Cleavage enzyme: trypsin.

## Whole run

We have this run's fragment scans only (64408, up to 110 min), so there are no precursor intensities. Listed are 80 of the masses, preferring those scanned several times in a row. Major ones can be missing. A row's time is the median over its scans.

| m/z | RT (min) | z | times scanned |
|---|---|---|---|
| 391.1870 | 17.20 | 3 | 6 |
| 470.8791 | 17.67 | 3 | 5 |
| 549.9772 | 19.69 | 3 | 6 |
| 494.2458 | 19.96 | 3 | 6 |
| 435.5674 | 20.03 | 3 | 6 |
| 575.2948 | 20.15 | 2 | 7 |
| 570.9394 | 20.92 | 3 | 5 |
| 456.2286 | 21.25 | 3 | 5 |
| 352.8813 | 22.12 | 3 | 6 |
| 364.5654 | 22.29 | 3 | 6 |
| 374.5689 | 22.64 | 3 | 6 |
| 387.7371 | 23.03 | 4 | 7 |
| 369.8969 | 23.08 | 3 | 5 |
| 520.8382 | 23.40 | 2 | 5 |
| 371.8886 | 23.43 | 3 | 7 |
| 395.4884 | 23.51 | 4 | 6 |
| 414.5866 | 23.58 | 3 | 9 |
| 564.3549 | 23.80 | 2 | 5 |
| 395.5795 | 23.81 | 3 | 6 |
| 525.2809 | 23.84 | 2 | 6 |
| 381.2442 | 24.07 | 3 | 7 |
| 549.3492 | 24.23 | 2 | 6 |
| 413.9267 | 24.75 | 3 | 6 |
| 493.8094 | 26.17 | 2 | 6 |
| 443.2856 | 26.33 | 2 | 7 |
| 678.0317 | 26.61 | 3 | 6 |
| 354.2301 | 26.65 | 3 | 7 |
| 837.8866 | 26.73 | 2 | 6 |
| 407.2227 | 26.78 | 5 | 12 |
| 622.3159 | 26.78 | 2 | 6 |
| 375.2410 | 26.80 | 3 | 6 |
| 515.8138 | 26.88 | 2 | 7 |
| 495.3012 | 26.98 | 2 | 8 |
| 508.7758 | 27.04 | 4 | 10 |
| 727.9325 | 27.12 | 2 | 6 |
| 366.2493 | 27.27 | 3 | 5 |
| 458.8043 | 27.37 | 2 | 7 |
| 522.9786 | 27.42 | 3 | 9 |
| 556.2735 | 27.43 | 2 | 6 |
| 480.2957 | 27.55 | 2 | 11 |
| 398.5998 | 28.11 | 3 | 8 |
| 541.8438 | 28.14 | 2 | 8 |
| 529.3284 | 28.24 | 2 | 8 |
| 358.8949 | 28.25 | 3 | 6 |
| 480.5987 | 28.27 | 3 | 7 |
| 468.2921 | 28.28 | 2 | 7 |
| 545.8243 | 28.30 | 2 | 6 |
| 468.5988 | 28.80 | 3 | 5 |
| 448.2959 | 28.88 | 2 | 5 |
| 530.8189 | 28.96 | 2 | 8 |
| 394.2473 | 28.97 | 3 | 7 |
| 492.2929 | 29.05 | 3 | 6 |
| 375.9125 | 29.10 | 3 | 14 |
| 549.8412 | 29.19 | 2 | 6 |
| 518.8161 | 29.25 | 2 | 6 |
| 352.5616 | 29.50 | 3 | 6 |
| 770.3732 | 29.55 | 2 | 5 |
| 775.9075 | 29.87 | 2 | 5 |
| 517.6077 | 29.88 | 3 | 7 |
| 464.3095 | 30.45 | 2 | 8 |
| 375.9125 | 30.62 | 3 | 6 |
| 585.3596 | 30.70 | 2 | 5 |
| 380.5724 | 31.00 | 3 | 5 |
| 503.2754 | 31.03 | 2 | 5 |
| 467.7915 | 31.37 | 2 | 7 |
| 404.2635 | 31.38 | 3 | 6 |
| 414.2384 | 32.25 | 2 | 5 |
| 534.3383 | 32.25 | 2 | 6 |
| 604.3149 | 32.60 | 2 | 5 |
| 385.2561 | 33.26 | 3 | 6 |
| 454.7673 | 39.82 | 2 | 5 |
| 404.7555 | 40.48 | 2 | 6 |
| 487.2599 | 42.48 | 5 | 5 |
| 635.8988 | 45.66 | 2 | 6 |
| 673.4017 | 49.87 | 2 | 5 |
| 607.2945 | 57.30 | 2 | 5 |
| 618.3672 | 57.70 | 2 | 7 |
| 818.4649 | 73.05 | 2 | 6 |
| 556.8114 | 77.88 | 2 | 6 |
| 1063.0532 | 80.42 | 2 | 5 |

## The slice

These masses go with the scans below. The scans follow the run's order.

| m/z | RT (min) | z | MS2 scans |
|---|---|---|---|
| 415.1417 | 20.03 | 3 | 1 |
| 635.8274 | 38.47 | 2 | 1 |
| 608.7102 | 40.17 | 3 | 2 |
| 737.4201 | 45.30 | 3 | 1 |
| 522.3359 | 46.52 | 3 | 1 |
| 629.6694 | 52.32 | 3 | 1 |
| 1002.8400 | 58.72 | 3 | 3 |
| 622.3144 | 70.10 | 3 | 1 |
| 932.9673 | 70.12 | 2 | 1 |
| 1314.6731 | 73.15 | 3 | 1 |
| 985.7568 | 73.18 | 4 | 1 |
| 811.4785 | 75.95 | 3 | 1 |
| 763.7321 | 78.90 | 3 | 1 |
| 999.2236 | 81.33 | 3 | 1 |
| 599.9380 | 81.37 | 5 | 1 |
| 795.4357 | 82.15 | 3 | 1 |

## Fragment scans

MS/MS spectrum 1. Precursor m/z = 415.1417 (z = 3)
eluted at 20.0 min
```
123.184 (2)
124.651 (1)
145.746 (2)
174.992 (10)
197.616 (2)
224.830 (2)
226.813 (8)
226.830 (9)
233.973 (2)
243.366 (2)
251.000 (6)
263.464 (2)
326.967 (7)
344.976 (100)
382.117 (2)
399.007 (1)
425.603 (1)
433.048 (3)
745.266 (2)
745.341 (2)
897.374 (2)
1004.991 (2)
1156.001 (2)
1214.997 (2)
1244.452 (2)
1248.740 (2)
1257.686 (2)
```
Hits: no reliable match

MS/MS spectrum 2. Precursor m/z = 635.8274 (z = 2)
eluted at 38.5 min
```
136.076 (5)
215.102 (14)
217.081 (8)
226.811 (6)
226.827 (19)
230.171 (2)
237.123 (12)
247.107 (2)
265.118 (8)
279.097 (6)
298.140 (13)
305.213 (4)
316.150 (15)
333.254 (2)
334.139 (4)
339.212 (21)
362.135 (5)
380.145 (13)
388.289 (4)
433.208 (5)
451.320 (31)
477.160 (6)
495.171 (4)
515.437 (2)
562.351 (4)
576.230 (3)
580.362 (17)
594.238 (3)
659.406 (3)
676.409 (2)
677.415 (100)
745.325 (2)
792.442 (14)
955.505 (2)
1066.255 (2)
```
Hits:
1. VDTYDPEK[TMTpro] (prob. 99%)
Interpreted peaks:
imm(Y) 136.076
b2 215.102
DT internal 217.081
TY-28 internal 237.123
TY-18 internal 247.107
TY internal 265.118
YD internal 279.097
b3-18 298.140
tag ion 305.213
b3 316.150
DTY-18 internal 362.135
DTY internal 380.145
y1 451.320
DTYD internal 495.171
y2-18 562.351
b5-18 576.230
y2 580.362
b5 594.238
y3-18 659.406
y3 677.415
y4 792.442
y5 955.505

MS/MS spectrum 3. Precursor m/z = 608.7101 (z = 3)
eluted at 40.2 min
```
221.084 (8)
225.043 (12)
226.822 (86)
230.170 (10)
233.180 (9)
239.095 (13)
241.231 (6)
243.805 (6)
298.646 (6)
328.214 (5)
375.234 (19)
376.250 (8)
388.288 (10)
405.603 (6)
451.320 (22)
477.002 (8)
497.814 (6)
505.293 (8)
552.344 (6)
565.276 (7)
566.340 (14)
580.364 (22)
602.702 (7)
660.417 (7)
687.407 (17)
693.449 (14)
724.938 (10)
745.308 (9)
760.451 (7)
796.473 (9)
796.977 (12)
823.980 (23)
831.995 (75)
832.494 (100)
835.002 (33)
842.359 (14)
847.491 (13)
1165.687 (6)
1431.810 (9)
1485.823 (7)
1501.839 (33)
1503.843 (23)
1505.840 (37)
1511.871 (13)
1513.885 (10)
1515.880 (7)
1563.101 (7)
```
Hits:
1. [TMTpro]-AEK[TMTpro]GHLEK[TMTpro] (prob. 99%)
Interpreted peaks:
b1 376.250
y1 451.320
b4^2 497.814
b2 505.293
b5^2 566.340
y2 580.364
prec-18^3 602.702
y6^2 660.417
b7^2 687.407
y3 693.449
y7^2 724.938

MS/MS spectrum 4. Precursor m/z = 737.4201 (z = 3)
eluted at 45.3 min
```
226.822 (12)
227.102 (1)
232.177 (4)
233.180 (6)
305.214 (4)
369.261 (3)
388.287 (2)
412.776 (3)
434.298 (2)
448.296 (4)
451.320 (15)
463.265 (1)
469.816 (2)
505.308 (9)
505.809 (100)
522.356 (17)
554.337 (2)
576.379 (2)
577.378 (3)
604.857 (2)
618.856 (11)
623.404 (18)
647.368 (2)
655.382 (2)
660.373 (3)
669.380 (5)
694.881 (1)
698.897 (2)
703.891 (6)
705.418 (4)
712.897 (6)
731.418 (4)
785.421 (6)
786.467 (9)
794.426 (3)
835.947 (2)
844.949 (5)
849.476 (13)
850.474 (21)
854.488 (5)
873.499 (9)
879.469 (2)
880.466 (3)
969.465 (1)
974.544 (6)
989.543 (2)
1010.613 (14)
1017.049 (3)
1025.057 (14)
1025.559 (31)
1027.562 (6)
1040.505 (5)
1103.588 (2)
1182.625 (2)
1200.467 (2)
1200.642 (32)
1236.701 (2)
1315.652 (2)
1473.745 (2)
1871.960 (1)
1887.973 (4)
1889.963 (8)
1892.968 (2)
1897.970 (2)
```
Hits:
1. [TMTpro]-K[TMTpro]SADPETSYTAK[TMTpro] (prob. 99%)
Interpreted peaks:
PE internal 227.102
tag ion 305.214
b1^2 369.261
b2^2 412.776
b3^2 448.296
y1 451.320
b4^2 505.809
y2 522.356
b5^2 554.337
b6^2 618.856
y3 623.404
b7-18^2 660.373
b7^2 669.380
b8-18^2 703.891
b8^2 712.897
prec-18^3 731.418
b9-18^2 785.421
y4 786.467
b9^2 794.426
b10-18^2 835.947
b10^2 844.949
y5 873.499
b11^2 880.466
y6 974.544
b4 1010.613
y7 1103.588
y8-18 1182.625
y8 1200.642
b6 1236.701
y11 1473.745

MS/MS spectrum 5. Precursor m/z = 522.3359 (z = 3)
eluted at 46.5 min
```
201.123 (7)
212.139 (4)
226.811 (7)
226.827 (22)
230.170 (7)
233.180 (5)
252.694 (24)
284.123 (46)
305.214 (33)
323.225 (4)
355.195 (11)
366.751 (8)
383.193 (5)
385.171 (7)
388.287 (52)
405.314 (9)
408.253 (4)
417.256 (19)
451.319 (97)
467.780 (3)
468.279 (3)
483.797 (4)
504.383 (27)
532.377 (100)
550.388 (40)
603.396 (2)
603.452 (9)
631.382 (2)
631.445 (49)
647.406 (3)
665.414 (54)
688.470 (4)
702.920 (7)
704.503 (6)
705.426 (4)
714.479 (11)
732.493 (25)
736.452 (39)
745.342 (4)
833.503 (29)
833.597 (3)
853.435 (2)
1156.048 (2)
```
Hits:
1. K[TMTpro]VVTPADVK[TMTpro] (prob. 95%)
Interpreted peaks:
VT internal 201.123
PAD internal 284.123
tag ion 305.214
b4^2 366.751
PADV internal 383.193
TPAD internal 385.171
a1 405.314
y5-18^2 408.253
y5^2 417.256
y1 451.319
y6^2 467.780
y6^2 isotope 468.279
a2 504.383
b2 532.377
y2 550.388
a3 603.452
b3 631.445
y3-18 647.406
y3 665.414
a4 704.503
b4-18 714.479
b4 732.493
y4 736.452
y5 833.503

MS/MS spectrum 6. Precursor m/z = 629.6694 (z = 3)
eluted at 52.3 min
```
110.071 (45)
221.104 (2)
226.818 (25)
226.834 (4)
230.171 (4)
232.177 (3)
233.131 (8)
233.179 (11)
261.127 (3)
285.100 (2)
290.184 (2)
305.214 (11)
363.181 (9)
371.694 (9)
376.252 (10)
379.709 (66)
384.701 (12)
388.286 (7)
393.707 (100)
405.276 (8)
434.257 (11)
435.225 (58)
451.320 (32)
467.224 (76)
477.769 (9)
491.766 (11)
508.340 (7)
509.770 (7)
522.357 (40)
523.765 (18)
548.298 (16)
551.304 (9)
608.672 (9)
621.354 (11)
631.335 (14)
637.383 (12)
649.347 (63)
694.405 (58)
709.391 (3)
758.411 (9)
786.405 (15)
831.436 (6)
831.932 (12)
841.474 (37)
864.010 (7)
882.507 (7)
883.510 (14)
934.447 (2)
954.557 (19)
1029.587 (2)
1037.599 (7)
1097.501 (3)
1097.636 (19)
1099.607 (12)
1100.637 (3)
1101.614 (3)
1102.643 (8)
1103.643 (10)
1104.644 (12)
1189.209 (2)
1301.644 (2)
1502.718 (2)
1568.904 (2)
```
Hits:
1. [TMTpro]-ENTHM[Oxidation]LFGDAK[TMTpro] (prob. 99%)
Interpreted peaks:
imm(H) 110.071
M[Oxidation]L-28 internal 233.131
M[Oxidation]L internal 261.127
HM[Oxidation] internal 285.100
tag ion 305.214
b4-18^2 384.701
b4^2 393.707
b1 434.257
y1 451.320
b5^2 467.224
y2 522.357
b6^2 523.765
b2 548.298
y7^2 551.304
a3 621.354
b3-18 631.335
y3 637.383
b3 649.347
y4 694.405
a4 758.411
b4 786.405
y5 841.474
y6 954.557
y7-64 1037.599
b9-64 1301.644

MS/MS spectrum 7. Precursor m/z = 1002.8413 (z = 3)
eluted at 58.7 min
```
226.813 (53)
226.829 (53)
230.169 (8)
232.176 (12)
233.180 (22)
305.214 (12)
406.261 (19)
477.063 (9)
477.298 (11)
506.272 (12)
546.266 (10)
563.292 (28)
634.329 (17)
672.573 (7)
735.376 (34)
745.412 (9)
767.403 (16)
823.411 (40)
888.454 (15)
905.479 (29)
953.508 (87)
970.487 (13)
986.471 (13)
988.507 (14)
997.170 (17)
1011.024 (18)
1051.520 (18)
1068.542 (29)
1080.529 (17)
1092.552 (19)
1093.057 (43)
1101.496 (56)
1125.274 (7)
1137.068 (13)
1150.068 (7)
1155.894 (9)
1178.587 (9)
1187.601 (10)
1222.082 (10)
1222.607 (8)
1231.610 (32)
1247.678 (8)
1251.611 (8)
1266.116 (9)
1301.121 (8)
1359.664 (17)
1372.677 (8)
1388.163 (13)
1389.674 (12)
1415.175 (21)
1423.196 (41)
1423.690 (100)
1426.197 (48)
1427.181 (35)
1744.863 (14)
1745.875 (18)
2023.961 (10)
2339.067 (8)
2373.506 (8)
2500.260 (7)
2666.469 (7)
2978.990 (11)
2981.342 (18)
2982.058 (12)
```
Hits:
1. [TMTpro]-TASSGDYN[Deamidated]K[TMTpro]NQYYGITAGPAYR (prob. 99%)
Interpreted peaks:
tag ion 305.214
b1 406.261
b2 477.298
y4 506.272
y5-17 546.266
y5 563.292
y6 634.329
y7 735.376
b9^2 767.403
b6 823.411
b11^2 888.454
y9 905.479
y14^2 953.508
b7 986.471
prec-17^3 997.170
y15^2 1011.024
b13^2 1051.520
y10 1068.542
y16^2 1092.552
y16^2 isotope 1093.057
b8 1101.496
y17^2 1150.068
y18^2 1178.587
y19^2 1222.082
b17^2 1222.607
y11 1231.610
y21^2 1301.121
y12 1359.664

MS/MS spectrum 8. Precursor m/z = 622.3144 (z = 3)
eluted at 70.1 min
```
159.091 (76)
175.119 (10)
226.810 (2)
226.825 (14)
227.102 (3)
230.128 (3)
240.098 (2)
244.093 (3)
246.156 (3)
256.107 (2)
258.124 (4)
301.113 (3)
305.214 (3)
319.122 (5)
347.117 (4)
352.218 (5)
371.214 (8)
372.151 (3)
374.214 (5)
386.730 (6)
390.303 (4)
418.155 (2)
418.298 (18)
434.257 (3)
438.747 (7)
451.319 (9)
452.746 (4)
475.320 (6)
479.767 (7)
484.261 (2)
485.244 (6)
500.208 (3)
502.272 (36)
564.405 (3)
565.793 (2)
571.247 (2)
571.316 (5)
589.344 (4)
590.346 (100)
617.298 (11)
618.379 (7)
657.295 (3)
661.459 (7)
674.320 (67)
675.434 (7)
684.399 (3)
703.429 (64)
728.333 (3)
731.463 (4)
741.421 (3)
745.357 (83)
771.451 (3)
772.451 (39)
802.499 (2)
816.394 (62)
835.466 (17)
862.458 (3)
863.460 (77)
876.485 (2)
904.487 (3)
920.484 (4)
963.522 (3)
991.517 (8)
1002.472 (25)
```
Hits:
1. [TMTpro]-IGDLC[Carbamidomethyl]WAAGDQQAR (prob. 99%)
Interpreted peaks:
imm(W) 159.091
y1 175.119
WA-28 internal 230.128
DQ internal 244.093
y2 246.156
WA internal 258.124
GDQ internal 301.113
tag ion 305.214
C[Carbamidomethyl]W-28 internal 319.122
C[Carbamidomethyl]W internal 347.117
DQQ internal 372.151
y3 374.214
a1 390.303
C[Carbamidomethyl]WA internal 418.155
b1 418.298
b2 475.320
y4-18 484.261
y4-17 485.244
y4 502.272
b3 590.346
y5 617.298
y6-17 657.295
y6 674.320
a4 675.434
b4 703.429
y7-17 728.333
y7 745.357
y8 816.394
a5 835.466
b5 863.460
y9 1002.472
Likely also present: [TMTpro]-IAEIATDNAPIK[TMTpro]/3 at m/z 622.04, with y1 451.319, y2 564.405, b3 618.379, y3 661.459, b4 731.463, b5 802.499

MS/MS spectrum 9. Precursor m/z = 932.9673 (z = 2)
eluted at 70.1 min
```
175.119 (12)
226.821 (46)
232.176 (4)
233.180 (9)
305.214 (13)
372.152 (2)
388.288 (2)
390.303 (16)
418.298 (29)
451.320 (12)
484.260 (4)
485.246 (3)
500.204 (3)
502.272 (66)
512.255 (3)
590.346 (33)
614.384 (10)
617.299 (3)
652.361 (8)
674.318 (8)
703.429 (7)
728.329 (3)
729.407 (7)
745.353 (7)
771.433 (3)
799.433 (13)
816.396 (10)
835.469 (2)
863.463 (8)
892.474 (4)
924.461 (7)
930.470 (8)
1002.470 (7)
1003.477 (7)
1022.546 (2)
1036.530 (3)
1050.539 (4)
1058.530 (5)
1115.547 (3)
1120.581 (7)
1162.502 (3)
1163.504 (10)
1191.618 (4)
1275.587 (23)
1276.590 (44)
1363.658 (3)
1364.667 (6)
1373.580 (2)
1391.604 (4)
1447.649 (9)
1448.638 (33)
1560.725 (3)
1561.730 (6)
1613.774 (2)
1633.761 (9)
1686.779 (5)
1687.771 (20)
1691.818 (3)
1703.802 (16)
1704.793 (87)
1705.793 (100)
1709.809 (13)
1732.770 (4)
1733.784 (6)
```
Same neutral mass as scan 8, in a different charge state and at about the same time. Recurring here: that scan's b5, y1, y4, y5, y6, y7, y8 and y9.
Hits:
1. [TMTpro]-IGDLC[Carbamidomethyl]WAAGDQQAR (prob. 99%)
Interpreted peaks:
y1 175.119
tag ion 305.214
DQQ internal 372.152
a1 390.303
b1 418.298
y4-18 484.260
y4-17 485.246
y4 502.272
b3 590.346
y5 617.299
y6 674.318
b4 703.429
y7-17 728.329
y7 745.353
y8 816.396
a5 835.469
b5 863.463
prec-17^2 924.461
y9 1002.470
y9 isotope 1003.477
b7 1120.581
y10 1162.502
b8 1191.618
y11 1275.587
b10 1363.658
y12-17 1373.580
y13 1447.649

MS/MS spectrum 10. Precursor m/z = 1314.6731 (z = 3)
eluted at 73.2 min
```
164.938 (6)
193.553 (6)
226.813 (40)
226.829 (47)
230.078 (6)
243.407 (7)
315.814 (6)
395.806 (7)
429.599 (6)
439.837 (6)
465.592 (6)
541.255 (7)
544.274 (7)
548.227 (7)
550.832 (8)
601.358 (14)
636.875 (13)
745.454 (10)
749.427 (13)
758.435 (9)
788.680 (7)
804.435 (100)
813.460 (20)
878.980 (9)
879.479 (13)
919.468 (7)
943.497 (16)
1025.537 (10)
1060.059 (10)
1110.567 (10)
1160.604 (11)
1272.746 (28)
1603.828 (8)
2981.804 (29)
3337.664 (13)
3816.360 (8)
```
Hits:
1. [TMTpro]-SK[TMTpro]EFTAPQQMEYSTTGGNLTLQDPGNYVVR selected as M+2 (prob. 85%)
Interpreted peaks:
b4^2 550.832
b5^2 601.358
b6^2 636.875
b8^2 749.427
y7 804.435
b9^2 813.460
b10^2 878.980
b10^2 isotope 879.479
y8 919.468
b11^2 943.497
b14-17^2 1110.567
y10 1160.604
b6 1272.746

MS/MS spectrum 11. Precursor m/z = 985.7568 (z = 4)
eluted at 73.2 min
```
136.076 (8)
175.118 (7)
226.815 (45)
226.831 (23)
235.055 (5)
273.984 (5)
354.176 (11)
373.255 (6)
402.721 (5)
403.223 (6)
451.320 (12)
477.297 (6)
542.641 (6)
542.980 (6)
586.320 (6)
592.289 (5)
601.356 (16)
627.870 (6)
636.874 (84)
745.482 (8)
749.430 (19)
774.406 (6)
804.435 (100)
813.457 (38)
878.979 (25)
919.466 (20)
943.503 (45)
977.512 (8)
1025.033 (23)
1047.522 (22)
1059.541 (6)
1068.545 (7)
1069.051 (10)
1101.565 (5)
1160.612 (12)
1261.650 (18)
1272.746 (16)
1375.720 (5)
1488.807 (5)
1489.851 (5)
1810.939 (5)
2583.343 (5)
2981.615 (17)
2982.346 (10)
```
Hits:
1. [TMTpro]-SK[TMTpro]EFTAPQQMEYSTTGGNLTLQDPGNYVVR (prob. 99%)
Interpreted peaks:
imm(Y) 136.076
y1 175.118
PQQ internal 354.176
y3 373.255
y7^2 402.721
b3^2 477.297
b5^2 601.356
b6-18^2 627.870
b6^2 636.874
b8^2 749.430
y7 804.435
b9^2 813.457
b10^2 878.979
y8 919.466
b11^2 943.503
b12^2 1025.033
y9 1047.522
b13-18^2 1059.541
b13^2 1068.545
b13^2 isotope 1069.051
y10 1160.612
y11 1261.650
b6 1272.746

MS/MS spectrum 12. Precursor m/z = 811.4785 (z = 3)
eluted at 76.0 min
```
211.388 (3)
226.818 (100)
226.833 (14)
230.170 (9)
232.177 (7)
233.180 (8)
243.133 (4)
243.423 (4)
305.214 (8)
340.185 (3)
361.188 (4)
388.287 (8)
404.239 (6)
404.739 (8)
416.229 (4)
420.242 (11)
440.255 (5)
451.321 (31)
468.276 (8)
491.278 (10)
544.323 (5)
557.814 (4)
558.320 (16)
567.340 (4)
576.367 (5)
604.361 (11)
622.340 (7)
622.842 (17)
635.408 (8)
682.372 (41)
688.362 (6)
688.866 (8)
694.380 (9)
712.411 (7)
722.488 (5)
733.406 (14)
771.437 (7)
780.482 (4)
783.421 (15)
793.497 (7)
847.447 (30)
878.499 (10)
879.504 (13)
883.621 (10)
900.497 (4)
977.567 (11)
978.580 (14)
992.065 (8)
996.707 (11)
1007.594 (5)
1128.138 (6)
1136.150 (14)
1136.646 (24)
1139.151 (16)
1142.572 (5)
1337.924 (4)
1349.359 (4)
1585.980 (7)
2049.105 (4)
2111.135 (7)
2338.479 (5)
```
Hits:
1. [TMTpro]-DALENPESYILK[TMTpro]K[TMTpro] (prob. 99%)
Interpreted peaks:
tag ion 305.214
b1 420.242
y1 451.321
b2 491.278
a3 576.367
b3 604.361
b4 733.406
y8^2 793.497
b5 847.447
y2 883.621
y3 996.707
b8-18 1142.572
y8 1585.980

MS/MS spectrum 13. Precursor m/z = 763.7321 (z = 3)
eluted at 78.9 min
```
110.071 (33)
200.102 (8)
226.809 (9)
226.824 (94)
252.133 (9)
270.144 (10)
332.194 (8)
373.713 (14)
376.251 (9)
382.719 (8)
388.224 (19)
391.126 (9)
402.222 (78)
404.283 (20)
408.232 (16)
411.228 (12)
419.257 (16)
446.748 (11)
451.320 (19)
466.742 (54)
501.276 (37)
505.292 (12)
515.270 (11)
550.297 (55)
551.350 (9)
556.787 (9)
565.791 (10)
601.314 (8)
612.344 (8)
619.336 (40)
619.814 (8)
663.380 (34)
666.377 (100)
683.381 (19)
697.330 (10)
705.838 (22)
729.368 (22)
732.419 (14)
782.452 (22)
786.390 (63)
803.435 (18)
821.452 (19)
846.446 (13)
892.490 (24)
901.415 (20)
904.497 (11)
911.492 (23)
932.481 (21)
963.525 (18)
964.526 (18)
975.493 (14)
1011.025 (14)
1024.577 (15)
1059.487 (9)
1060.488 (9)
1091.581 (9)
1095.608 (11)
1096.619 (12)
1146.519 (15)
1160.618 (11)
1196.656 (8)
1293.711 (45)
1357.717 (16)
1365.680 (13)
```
Hits:
1. [TMTpro]-VFDHEPTALEVAM[Oxidation]SIGPR (prob. 99%)
Interpreted peaks:
imm(H) 110.071
PTA-18 internal 252.133
PTA internal 270.144
b4^2 402.222
b1 404.283
b5^2 466.742
b6^2 515.270
b2 551.350
b7-18^2 556.787
b7^2 565.791
b8^2 601.314
y6-64 612.344
b3 666.377
y7-64 683.381
y7-18 729.368
y8-64 782.452
b4 803.435
y8 846.446
y9-64 911.492
b5 932.481
y9 975.493
y10-64 1024.577
y11-64 1095.608
y11-64 isotope 1096.619
y12-64 1196.656
y13-64 1293.711
y13 1357.717
Likely also present: [TMTpro]-NMITGAAQM[Oxidation]DGAILVVSSADGPMPQTR/4 at m/z 763.63, with y4 501.276, b2 550.297, b3 663.380, y7 786.390, b5 821.452, b6 892.490, y8 901.415, b7 963.525, y10 1059.487, b8 1091.581, y11 1146.519

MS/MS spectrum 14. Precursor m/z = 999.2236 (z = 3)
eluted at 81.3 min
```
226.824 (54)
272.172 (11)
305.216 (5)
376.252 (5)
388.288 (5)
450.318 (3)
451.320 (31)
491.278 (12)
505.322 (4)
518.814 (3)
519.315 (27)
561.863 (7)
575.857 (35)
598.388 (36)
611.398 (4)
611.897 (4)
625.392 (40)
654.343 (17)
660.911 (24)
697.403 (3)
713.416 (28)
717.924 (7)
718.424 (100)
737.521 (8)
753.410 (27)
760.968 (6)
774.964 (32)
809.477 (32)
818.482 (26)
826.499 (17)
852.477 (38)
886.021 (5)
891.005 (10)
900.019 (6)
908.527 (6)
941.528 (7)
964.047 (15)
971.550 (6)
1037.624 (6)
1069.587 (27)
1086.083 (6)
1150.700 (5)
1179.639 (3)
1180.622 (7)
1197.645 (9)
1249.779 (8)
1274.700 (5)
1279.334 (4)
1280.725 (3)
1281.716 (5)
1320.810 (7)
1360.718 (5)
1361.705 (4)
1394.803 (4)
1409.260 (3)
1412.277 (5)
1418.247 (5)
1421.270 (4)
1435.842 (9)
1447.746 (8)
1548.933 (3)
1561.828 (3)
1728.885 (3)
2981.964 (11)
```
Hits:
1. [TMTpro]-K[TMTpro]GGGEIVADLSYQAGDIDFK[TMTpro] (prob. 99%)
Interpreted peaks:
tag ion 305.216
y1 451.320
b5^2 519.315
b6^2 575.857
y2 598.388
b7^2 625.392
b8^2 660.911
y3 713.416
b9^2 718.424
b1 737.521
b10^2 774.964
y4-17 809.477
b11^2 818.482
y4 826.499
b12-18^2 891.005
b12^2 900.019
y5 941.528
b13^2 964.047
b5 1037.624
y7 1069.587
b6 1150.700
y8-18 1179.639
y8-17 1180.622
y8 1197.645
b7 1249.779
b8 1320.810
y9 1360.718
b9 1435.842
y10 1447.746
b10 1548.933
y13-18 1728.885

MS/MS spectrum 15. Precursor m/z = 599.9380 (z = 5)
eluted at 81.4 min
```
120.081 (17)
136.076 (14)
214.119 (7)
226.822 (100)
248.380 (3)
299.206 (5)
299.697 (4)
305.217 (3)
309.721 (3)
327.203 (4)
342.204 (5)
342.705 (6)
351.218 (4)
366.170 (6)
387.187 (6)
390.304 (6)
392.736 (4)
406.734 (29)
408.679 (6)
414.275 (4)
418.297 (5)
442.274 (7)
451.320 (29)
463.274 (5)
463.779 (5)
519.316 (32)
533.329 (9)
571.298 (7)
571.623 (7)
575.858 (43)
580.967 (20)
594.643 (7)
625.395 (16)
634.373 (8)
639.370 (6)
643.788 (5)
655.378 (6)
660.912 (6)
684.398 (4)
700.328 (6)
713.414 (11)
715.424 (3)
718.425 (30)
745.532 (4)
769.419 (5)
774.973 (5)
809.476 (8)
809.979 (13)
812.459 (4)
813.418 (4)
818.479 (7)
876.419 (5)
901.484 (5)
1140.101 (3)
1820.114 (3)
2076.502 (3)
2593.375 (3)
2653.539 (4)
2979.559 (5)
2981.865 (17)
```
Same neutral mass as scan 14, in a different charge state and at about the same time. Shared peaks include that scan's b6^2, b7^2, b8^2, b9^2, b10^2, b11^2, y1 and y3.
Hits:
1. [TMTpro]-K[TMTpro]GGGEIVADLSYQAGDIDFK[TMTpro] (prob. 99%)
Interpreted peaks:
imm(F) 120.081
imm(Y) 136.076
y2^2 299.697
tag ion 305.217
EIV internal 342.204
ADLS internal 387.187
y1 451.320
b5^2 519.316
b6^2 575.858
b7^2 625.395
b8^2 660.912
y3 713.414
b9^2 718.425
b10^2 774.973
y4-17 809.476
b11-17^2 809.979
b11^2 818.479

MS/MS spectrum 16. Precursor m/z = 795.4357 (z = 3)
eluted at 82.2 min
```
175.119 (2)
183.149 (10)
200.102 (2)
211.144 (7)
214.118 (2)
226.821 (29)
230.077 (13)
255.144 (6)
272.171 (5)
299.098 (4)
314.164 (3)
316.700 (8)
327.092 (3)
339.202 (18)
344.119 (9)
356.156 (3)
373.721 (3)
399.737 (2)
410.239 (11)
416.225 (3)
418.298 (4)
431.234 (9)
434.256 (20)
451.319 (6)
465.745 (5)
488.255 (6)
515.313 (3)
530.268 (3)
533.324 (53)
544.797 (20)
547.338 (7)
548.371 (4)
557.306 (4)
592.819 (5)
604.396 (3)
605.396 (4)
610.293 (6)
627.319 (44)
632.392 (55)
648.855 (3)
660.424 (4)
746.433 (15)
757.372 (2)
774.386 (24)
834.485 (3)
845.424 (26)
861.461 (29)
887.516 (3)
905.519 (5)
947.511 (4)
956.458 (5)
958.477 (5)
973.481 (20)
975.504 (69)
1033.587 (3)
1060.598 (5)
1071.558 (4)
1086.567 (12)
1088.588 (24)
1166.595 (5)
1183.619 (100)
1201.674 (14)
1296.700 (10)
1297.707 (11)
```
Hits:
1. [TMTpro]-EVVNDNILPLQAFPNGSPR (prob. 99%)
Interpreted peaks:
y1 175.119
LP-28 internal 183.149
y4-17^2 200.102
LP internal 211.144
VN internal 214.118
ND internal 230.077
y2-17 255.144
y2 272.171
y6^2 314.164
PLQ internal 339.202
NDN internal 344.119
PNGS internal 356.156
PLQA internal 410.239
y4 416.225
b1 434.256
b2-18 515.313
y5 530.268
b2 533.324
PLQAF internal 557.306
a3 604.396
y6-17 610.293
y6 627.319
b3 632.392
y12^2 648.855
b4 746.433
y7 774.386
y8 845.424
b5 861.461
a6 947.511
y9-17 956.458
b6-17 958.477
y9 973.481
b6 975.504
a7 1060.598
b7-17 1071.558
y10 1086.567
b7 1088.588
y11-17 1166.595
y11 1183.619
b8 1201.674
y12 1296.700
y12 isotope 1297.707

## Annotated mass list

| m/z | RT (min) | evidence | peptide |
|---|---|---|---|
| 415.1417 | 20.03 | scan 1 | not assigned |
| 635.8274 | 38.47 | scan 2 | VDTYDPEK[TMTpro] |
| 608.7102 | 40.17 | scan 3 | [TMTpro]-AEK[TMTpro]GHLEK[TMTpro] |
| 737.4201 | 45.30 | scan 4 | [TMTpro]-K[TMTpro]SADPETSYTAK[TMTpro] |
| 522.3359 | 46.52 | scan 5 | K[TMTpro]VVTPADVK[TMTpro] |
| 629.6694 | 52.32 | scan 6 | [TMTpro]-ENTHM[Oxidation]LFGDAK[TMTpro] |
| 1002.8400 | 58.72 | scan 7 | [TMTpro]-TASSGDYN[Deamidated]K[TMTpro]NQYYGITAGPAYR |
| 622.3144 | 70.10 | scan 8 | [TMTpro]-IGDLC[Carbamidomethyl]WAAGDQQAR |
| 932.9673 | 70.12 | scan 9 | [TMTpro]-IGDLC[Carbamidomethyl]WAAGDQQAR |
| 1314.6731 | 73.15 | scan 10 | [TMTpro]-SK[TMTpro]EFTAPQQMEYSTTGGNLTLQDPGNYVVR selected as M+2 |
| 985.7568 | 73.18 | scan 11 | [TMTpro]-SK[TMTpro]EFTAPQQMEYSTTGGNLTLQDPGNYVVR |
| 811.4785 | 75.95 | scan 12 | [TMTpro]-DALENPESYILK[TMTpro]K[TMTpro] |
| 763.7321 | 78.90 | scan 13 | [TMTpro]-VFDHEPTALEVAM[Oxidation]SIGPR |
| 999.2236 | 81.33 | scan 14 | [TMTpro]-K[TMTpro]GGGEIVADLSYQAGDIDFK[TMTpro] |
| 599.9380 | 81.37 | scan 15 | [TMTpro]-K[TMTpro]GGGEIVADLSYQAGDIDFK[TMTpro] |
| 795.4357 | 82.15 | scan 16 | [TMTpro]-EVVNDNILPLQAFPNGSPR |